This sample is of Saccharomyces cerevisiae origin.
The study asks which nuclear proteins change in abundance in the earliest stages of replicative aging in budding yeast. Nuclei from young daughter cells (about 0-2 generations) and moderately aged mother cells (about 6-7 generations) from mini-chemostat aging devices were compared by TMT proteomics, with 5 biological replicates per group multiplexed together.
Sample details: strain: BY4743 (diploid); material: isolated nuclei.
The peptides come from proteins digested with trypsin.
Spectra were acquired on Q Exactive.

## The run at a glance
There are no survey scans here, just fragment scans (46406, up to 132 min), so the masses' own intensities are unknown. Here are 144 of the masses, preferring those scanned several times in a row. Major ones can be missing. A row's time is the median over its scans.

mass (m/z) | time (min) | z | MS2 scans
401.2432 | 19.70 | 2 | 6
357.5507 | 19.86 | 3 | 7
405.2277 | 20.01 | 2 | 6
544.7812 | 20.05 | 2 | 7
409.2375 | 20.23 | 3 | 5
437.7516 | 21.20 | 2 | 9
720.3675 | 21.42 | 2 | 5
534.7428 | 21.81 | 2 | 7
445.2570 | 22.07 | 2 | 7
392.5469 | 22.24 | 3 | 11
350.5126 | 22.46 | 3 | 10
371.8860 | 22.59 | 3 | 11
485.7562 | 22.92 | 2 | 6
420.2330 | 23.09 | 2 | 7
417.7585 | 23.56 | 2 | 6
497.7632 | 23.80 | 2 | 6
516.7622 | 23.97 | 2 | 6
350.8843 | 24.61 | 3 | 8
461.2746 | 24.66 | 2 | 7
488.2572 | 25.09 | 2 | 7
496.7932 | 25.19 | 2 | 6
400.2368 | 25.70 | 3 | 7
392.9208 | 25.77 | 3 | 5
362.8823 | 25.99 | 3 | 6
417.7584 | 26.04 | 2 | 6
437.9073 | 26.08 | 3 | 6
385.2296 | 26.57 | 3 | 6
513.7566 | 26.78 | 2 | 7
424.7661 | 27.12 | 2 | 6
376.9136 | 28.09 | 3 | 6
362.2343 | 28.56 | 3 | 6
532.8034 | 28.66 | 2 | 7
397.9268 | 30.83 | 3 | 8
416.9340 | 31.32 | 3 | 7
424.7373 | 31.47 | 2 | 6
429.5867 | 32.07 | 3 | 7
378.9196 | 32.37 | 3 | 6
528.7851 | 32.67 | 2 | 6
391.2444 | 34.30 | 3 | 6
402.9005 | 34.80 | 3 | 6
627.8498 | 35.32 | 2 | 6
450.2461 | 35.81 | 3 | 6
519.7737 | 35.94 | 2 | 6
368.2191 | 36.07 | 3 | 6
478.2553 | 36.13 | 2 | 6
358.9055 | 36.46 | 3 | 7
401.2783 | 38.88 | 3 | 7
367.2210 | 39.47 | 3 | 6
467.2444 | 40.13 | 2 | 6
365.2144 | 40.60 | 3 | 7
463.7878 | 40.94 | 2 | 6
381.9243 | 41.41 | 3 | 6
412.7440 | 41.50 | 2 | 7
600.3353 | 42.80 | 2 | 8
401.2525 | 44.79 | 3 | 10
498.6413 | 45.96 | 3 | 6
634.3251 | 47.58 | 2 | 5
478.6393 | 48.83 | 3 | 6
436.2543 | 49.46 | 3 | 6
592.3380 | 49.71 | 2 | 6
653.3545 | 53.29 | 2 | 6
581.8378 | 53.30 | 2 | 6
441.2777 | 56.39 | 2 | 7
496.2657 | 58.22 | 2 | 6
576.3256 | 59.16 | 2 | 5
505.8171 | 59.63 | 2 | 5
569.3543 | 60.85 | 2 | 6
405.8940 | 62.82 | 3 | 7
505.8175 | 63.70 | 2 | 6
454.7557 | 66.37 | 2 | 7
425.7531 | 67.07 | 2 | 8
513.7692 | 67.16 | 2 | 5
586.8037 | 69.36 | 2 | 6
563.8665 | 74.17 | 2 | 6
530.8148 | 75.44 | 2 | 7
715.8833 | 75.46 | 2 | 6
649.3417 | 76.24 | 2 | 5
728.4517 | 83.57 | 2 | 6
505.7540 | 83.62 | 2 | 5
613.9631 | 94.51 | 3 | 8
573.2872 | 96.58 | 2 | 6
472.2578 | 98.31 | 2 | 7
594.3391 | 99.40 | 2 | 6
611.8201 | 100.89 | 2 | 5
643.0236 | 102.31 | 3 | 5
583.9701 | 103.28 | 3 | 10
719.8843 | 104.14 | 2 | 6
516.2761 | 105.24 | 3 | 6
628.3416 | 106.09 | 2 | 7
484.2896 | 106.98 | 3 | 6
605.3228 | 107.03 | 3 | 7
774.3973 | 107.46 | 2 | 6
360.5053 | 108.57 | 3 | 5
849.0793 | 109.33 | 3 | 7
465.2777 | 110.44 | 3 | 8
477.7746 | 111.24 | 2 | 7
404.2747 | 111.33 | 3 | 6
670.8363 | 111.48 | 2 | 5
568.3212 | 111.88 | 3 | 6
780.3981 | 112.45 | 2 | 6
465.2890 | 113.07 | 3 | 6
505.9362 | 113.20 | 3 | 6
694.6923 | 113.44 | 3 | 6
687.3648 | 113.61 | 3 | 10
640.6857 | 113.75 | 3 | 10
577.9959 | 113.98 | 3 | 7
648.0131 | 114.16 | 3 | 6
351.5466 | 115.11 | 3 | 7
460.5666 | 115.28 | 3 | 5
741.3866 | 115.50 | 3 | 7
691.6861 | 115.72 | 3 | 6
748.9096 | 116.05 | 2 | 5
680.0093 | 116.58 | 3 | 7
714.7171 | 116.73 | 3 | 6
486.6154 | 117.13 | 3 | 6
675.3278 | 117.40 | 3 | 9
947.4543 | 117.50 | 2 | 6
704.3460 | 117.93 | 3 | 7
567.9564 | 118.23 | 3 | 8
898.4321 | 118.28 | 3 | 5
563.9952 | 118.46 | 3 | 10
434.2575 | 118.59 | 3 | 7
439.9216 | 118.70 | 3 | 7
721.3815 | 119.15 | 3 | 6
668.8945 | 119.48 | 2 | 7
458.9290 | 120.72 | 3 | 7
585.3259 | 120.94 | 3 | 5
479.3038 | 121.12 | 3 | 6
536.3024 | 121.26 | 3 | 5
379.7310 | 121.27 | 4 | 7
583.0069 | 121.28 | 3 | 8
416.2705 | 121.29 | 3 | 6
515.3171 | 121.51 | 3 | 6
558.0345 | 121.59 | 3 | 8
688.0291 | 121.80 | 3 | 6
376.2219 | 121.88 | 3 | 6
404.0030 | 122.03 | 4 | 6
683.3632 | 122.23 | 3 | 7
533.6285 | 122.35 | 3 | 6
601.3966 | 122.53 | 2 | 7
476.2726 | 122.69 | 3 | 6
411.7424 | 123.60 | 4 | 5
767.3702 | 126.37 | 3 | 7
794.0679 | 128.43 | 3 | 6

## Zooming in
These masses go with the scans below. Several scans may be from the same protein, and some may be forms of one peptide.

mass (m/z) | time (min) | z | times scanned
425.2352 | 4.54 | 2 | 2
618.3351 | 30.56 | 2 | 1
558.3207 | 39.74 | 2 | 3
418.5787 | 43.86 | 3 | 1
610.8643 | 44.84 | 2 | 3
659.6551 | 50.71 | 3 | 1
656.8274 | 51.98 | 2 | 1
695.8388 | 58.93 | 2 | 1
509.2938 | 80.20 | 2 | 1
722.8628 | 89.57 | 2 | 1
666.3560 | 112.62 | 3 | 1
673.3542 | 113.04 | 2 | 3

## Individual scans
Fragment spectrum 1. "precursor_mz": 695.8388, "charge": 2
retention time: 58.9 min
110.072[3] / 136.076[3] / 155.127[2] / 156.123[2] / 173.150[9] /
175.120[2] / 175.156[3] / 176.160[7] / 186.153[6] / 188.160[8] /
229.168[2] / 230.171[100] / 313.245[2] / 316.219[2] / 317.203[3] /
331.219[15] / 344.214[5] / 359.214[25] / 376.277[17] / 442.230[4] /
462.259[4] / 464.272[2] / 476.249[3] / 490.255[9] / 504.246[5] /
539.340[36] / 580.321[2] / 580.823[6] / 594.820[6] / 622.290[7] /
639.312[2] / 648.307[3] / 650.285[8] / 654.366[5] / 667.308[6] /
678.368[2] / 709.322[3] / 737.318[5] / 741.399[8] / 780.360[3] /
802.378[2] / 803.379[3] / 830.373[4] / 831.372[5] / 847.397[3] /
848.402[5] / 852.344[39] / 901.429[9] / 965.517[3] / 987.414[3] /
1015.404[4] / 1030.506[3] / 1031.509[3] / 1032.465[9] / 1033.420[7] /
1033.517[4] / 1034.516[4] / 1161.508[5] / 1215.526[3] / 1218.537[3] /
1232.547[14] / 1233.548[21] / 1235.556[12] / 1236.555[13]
Explained peaks: {"136.08": "Imm-Y", "230.17": "tag ion", "331.22": "a1", "359.21": "b1", "376.28": "y1", "462.26": "a2", "490.26": "b2", "539.34": "y2", "622.29": "a3", "650.29": "b3", "654.37": "y3", "709.32": "a4", "737.32": "b4", "741.40": "y4", "852.34": "b5", "901.43": "y5", "987.41": "a6", "1015.40": "b6", "1032.47": "y6"}
Peptide candidates:
1. [+229.1629]-EMC[+57.0215]SDYK[+229.1629] (prob. 0.99)
From: Asparagine synthetase [glutamine-hydrolyzing] 2 (ASN2, P49090)

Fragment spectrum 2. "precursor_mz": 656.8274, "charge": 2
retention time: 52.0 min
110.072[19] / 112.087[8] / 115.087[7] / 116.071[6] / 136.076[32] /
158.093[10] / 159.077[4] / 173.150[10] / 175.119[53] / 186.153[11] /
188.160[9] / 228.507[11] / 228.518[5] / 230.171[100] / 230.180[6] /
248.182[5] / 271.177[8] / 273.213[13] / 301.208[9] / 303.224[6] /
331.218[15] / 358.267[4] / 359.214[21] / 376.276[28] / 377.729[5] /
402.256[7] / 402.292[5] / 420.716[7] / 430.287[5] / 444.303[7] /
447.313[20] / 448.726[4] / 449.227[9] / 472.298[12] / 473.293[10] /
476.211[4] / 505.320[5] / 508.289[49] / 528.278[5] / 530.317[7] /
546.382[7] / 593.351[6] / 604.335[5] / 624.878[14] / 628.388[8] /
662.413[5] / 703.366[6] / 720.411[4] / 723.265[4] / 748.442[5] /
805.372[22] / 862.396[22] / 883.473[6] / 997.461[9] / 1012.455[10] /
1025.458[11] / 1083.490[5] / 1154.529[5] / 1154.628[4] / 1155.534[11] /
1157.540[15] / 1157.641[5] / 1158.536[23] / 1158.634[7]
Explained peaks: {"112.09": "Imm-R-NH3", "136.08": "Imm-Y", "158.09": "y1-NH3", "175.12": "y1", "230.17": "tag ion", "271.18": "y2-NH3", "273.21": "a1", "301.21": "b1", "402.26": "b2", "473.29": "b3", "508.29": "y4", "530.32": "b4", "805.37": "b6", "862.40": "b7", "997.46": "a8", "1012.46": "y9", "1025.46": "b8"}
Peptide candidates:
1. [+229.1629]-ATAGC[+57.0215]DGYIR (prob. 0.99)
From: Ribosome assembly protein RRB1 (RRB1, Q04225)

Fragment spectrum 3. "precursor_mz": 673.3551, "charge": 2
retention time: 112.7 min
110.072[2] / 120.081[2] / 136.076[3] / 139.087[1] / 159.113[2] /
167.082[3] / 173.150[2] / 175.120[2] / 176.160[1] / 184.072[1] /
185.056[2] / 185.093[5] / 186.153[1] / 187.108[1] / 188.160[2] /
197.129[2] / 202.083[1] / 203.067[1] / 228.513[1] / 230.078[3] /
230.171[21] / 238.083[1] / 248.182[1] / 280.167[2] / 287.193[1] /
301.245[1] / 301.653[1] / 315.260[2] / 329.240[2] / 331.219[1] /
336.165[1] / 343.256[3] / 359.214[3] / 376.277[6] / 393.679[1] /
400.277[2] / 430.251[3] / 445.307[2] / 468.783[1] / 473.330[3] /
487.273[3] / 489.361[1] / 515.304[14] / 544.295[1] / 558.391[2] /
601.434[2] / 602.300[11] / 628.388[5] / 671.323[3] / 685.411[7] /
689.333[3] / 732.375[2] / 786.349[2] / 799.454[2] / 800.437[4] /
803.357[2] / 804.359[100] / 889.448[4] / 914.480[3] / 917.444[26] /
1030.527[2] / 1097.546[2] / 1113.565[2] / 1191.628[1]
Explained peaks: no assignments
Peptide candidates: no reliable match

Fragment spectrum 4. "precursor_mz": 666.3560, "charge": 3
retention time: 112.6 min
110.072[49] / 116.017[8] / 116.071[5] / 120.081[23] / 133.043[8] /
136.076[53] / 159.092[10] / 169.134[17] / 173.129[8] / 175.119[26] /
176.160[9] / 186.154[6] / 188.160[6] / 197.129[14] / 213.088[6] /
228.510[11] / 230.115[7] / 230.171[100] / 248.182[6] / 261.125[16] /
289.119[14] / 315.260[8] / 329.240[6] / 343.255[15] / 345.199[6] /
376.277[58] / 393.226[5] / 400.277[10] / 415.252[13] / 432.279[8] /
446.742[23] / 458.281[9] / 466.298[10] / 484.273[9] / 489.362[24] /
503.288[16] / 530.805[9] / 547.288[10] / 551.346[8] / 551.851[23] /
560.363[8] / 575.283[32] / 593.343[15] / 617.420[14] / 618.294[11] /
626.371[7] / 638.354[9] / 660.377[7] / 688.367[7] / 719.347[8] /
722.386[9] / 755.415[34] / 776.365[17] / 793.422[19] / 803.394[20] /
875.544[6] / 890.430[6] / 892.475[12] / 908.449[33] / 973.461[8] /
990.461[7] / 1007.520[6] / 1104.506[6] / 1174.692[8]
Explained peaks: {"136.08": "Imm-Y", "230.17": "tag ion", "376.28": "y1", "489.36": "y2", "617.42": "y3", "618.29": "b4", "719.35": "b5", "776.37": "b6", "990.46": "b8", "1104.51": "b9"}
Peptide candidates:
1. [+229.1629]-ESGDTGVDNYLQIK[+229.1629] (prob. 0.99)
From: Aldehyde dehydrogenase [NAD(P)+] 2 (ALD3, P54114)

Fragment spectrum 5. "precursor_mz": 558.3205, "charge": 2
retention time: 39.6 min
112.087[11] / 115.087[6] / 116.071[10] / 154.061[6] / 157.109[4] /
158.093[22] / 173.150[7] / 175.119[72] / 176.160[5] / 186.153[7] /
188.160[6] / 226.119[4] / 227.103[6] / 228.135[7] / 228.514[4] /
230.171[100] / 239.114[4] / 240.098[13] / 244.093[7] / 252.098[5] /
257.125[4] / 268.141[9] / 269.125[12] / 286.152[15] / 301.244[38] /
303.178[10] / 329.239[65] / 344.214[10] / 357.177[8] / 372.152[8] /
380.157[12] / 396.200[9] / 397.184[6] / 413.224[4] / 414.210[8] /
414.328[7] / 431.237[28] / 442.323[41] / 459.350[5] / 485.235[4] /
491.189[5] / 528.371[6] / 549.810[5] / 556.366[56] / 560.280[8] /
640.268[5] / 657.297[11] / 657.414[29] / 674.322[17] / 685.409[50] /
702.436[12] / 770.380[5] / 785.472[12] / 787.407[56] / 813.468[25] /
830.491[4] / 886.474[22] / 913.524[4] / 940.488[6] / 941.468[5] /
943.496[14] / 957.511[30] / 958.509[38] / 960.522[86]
Explained peaks: {"112.09": "Imm-R-NH3", "157.11": "y1-H2O", "158.09": "y1-NH3", "175.12": "y1", "228.14": "int(IN)", "230.17": "tag ion", "244.09": "int(NE)", "257.13": "int(QQ)", "286.15": "y2-NH3", "301.24": "a1", "303.18": "y2", "329.24": "b1", "357.18": "int(INE)", "372.15": "int(NEQ)", "413.22": "y3-H2O", "414.21": "y3-NH3", "414.33": "a2", "431.24": "y3", "442.32": "b2", "485.24": "int(INEQ)", "528.37": "a3", "549.81": "precursor-NH3++", "556.37": "b3", "560.28": "y4", "657.30": "y5-NH3", "657.41": "a4", "674.32": "y5", "685.41": "b4", "770.38": "y6-NH3", "785.47": "a5", "787.41": "y6", "813.47": "b5"}
Peptide candidates:
1. [+229.1629]-VINEQQR (prob. 0.99)
From: Large ribosomal subunit protein uL29A (RPL35A, P0CX84)

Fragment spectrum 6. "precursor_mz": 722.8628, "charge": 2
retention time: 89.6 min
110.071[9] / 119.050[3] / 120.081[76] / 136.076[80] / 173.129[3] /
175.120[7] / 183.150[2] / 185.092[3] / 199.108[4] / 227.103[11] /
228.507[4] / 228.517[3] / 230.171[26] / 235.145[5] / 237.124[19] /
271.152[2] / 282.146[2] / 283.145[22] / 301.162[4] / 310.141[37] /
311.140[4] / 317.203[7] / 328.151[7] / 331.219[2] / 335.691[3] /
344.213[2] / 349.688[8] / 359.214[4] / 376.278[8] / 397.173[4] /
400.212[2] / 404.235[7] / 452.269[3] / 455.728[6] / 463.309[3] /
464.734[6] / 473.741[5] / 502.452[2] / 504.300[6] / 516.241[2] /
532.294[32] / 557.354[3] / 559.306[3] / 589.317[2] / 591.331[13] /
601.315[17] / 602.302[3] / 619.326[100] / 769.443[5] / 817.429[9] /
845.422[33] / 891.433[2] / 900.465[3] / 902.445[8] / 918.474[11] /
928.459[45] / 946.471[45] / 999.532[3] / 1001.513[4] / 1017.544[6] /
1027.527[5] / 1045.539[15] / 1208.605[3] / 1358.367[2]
Explained peaks: {"120.08": "Imm-F", "136.08": "Imm-Y", "185.09": "int(SP)", "199.11": "int(PE-CO)", "227.10": "int(PE)", "230.17": "tag ion", "237.12": "y2", "283.15": "int(YF-CO)", "310.14": "int(PET-H2O)", "311.14": "int(YF)", "317.20": "b1", "328.15": "int(PET)", "404.24": "b2", "504.30": "a3", "532.29": "b3", "591.33": "a4", "601.32": "b4-H2O", "602.30": "b4-NH3", "619.33": "b4", "817.43": "a6", "845.42": "b6", "918.47": "a7", "928.46": "b7-H2O", "946.47": "b7", "1017.54": "a8", "1027.53": "b8-H2O", "1045.54": "b8", "1208.61": "b9"}
Peptide candidates:
1. [+229.1629]-SSQSPETVYFA (prob. 0.99)
From: Asparagine synthetase [glutamine-hydrolyzing] 2 (ASN2, P49090)

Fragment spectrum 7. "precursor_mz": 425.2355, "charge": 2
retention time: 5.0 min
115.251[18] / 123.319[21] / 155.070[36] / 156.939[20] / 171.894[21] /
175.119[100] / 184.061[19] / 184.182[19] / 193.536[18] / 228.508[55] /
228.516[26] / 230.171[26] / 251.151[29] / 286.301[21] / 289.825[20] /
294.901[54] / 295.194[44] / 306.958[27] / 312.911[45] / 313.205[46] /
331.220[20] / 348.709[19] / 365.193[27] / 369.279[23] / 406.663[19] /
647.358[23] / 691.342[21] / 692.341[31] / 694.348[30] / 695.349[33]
Explained peaks: no assignments
Peptide candidates: unassigned

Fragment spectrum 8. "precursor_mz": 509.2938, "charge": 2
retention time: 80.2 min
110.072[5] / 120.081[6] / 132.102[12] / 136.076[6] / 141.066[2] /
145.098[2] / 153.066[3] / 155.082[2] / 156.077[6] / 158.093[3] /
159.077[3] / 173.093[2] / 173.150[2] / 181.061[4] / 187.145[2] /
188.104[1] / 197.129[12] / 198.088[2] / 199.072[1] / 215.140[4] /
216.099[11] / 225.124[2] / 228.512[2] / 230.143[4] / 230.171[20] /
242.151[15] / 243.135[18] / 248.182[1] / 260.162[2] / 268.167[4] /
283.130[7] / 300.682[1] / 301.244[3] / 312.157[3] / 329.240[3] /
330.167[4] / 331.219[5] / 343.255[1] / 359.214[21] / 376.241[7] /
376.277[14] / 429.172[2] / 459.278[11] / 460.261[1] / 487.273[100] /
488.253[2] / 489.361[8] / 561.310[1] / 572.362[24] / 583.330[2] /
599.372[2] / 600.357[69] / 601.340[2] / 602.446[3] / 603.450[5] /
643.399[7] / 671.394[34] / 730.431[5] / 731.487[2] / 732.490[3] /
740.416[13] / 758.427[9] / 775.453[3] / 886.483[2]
Explained peaks: {"132.10": "y1", "141.07": "int(AS-H2O)", "159.08": "int(AS)", "188.10": "int(SQ-CO)", "198.09": "int(SQ-H2O)", "216.10": "int(SQ)", "230.17": "tag ion", "242.15": "y2-H2O", "243.14": "y2-NH3", "260.16": "y2", "330.17": "y3-NH3", "331.22": "a1", "359.21": "b1", "459.28": "a2", "487.27": "b2", "572.36": "a3", "583.33": "b3-NH3", "600.36": "b3", "643.40": "a4", "671.39": "b4", "730.43": "a5", "740.42": "b5-H2O", "758.43": "b5", "886.48": "b6"}
Peptide candidates:
1. [+229.1629]-EQLASQL (prob. 0.99)
From: Large ribosomal subunit protein uL29A (RPL35A, P0CX84)

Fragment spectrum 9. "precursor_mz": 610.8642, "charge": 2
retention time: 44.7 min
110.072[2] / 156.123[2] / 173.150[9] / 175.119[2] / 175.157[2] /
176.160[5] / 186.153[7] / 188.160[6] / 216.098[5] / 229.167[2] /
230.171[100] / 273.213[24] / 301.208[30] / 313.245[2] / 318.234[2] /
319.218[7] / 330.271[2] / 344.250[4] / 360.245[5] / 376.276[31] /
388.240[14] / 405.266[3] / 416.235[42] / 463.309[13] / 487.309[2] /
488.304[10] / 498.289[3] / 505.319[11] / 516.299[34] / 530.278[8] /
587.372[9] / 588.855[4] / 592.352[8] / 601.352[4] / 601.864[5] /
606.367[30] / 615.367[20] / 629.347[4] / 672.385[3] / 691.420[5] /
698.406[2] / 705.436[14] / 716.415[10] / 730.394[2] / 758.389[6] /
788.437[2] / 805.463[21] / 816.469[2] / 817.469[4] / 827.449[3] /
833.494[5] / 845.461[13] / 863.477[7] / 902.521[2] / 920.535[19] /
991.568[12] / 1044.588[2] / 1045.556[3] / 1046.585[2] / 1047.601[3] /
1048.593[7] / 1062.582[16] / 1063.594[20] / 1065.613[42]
Explained peaks: {"216.10": "int(SQ)", "230.17": "tag ion", "273.21": "a1", "301.21": "b1", "360.25": "a2", "376.28": "y1", "388.24": "b2", "487.31": "y2-H2O", "488.30": "a3", "498.29": "b3-H2O", "505.32": "y2", "516.30": "b3", "587.37": "a4", "601.86": "precursor-H2O++", "606.37": "y3", "615.37": "b4", "698.41": "b5-H2O", "705.44": "y4", "716.42": "b5", "816.47": "y5-NH3", "827.45": "b6-H2O", "833.49": "y5", "845.46": "b6", "902.52": "y6-H2O", "920.54": "y6"}
Peptide candidates:
1. [+229.1629]-ASQVTEK[+229.1629] (prob. 0.99)
From: Large ribosomal subunit protein uL29A (RPL35A, P0CX84)

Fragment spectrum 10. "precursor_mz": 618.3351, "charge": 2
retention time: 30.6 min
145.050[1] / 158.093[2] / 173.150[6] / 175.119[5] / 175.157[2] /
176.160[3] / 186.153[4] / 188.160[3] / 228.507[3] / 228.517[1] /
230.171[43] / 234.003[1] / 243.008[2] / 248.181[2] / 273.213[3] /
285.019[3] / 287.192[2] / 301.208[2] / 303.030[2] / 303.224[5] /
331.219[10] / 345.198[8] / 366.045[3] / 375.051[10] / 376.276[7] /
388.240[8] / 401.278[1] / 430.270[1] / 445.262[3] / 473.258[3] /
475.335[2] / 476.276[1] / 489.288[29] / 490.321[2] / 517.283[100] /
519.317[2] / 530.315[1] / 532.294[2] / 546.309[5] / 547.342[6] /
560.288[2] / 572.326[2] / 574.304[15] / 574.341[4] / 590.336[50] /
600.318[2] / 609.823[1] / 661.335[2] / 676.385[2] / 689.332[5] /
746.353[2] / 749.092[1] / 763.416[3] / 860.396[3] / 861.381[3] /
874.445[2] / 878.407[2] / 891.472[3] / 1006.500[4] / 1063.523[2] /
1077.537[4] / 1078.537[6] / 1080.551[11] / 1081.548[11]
Explained peaks: {"230.17": "tag ion", "345.20": "b1", "376.28": "y1", "445.26": "a2", "473.26": "b2", "490.32": "y2", "530.32": "y3-NH3", "532.29": "a3", "547.34": "y3", "560.29": "b3", "609.82": "precursor-NH3++", "661.34": "a4", "676.39": "y4", "689.33": "b4", "746.35": "b5", "763.42": "y5", "860.40": "b6", "874.45": "y6-NH3", "891.47": "y6"}
Peptide candidates:
1. [+229.1629]-DQSEGNK[+229.1629] (prob. 0.90)
From: Ribosome assembly protein RRB1 (RRB1, Q04225)

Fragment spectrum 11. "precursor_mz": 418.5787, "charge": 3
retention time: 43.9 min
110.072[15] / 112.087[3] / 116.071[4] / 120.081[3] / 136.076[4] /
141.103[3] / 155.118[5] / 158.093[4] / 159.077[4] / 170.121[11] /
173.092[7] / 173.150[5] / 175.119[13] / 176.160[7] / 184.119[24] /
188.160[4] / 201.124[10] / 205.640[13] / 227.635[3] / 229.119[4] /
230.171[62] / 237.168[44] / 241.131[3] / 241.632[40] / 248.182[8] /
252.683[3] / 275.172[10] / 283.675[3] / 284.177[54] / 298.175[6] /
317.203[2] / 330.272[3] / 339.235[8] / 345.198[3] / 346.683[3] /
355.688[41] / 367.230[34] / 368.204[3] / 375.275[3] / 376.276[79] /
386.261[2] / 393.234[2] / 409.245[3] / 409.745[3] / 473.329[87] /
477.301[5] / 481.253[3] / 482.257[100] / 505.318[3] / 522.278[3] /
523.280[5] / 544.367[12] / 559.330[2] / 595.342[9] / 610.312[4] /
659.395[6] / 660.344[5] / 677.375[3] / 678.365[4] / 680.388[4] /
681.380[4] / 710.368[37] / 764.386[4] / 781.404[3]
Explained peaks: {"110.07": "Imm-H", "184.12": "b1++", "201.12": "int(DI-CO)", "229.12": "int(DI)", "230.17": "tag ion", "237.17": "y2++", "241.63": "b2++", "298.18": "b3++", "339.24": "a1", "346.68": "b4-H2O++", "355.69": "b4++", "367.23": "b1", "376.28": "y1", "473.33": "y2", "482.26": "b2", "544.37": "y3", "595.34": "b3", "659.40": "y4", "710.37": "b4", "781.40": "b5"}
Peptide candidates:
1. [+229.1629]-HDIDAPK[+229.1629] (prob. 0.99)
From: Asparagine synthetase [glutamine-hydrolyzing] 2 (ASN2, P49090) (or a close relative)

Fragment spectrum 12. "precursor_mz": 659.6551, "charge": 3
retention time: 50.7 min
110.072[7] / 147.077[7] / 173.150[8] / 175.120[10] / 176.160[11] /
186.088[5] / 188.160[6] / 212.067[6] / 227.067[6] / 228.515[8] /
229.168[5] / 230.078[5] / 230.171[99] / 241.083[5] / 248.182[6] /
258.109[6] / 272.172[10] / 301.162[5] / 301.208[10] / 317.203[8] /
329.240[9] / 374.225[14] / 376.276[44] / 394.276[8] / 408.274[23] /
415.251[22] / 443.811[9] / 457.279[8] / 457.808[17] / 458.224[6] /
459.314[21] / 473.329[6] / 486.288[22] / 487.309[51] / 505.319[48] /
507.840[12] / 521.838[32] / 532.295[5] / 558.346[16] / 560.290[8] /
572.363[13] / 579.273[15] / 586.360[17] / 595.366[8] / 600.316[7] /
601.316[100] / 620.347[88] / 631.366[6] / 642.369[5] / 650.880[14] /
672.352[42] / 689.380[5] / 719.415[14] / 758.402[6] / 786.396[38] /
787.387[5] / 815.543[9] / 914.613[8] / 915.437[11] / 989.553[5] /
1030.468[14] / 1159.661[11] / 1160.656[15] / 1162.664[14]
Explained peaks: {"186.09": "int(NA)", "230.08": "int(DN)", "230.17": "tag ion", "258.11": "int(ADA)", "301.21": "b1", "376.28": "y1", "415.25": "b2", "486.29": "b3", "487.31": "y2-H2O", "505.32": "y2", "601.32": "b4", "620.35": "y3", "672.35": "b5", "719.42": "y4", "758.40": "a6", "786.40": "b6", "915.44": "b7", "1030.47": "b8"}
Peptide candidates:
1. [+229.1629]-ANADANEDNNVDEK[+229.1629] (prob. 0.99)
From: Asparagine synthetase [glutamine-hydrolyzing] 2 (ASN2, P49090)

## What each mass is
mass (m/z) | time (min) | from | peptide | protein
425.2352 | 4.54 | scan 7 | unknown | -
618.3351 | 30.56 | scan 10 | [+229.1629]-DQSEGNK[+229.1629] | RRB1
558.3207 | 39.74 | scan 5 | [+229.1629]-VINEQQR | RPL35A
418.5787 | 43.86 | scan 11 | [+229.1629]-HDIDAPK[+229.1629] | ASN2 (or a close relative)
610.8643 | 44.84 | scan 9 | [+229.1629]-ASQVTEK[+229.1629] | RPL35A
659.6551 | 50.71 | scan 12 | [+229.1629]-ANADANEDNNVDEK[+229.1629] | ASN2
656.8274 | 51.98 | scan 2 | [+229.1629]-ATAGC[+57.0215]DGYIR | RRB1
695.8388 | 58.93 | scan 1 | [+229.1629]-EMC[+57.0215]SDYK[+229.1629] | ASN2
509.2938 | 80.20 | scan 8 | [+229.1629]-EQLASQL | RPL35A
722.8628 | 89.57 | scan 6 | [+229.1629]-SSQSPETVYFA | ASN2
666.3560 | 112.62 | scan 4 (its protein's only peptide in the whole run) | [+229.1629]-ESGDTGVDNYLQIK[+229.1629] | ALD3 (rests on one peptide)
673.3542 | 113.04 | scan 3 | unknown | -

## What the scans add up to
- Scans 1, 6, 11 and 12: 4 peptides of Asparagine synthetase [glutamine-hydrolyzing] 2 (ASN2, P49090). These scans cover residues 85-91, 108-114, 149-159 and 254-267 of its 572 residues. 1 of the peptides could also come from a close relative.
- Scans 2 and 10: 2 peptides of Ribosome assembly protein RRB1 (RRB1, Q04225). These scans cover residues 84-90 and 338-347 of its 511 residues.
- Scans 5, 8 and 9: 3 peptides of Large ribosomal subunit protein uL29A (RPL35A, P0CX84). These scans cover residues 15-21, 57-63 and 97-103 of its 120 residues.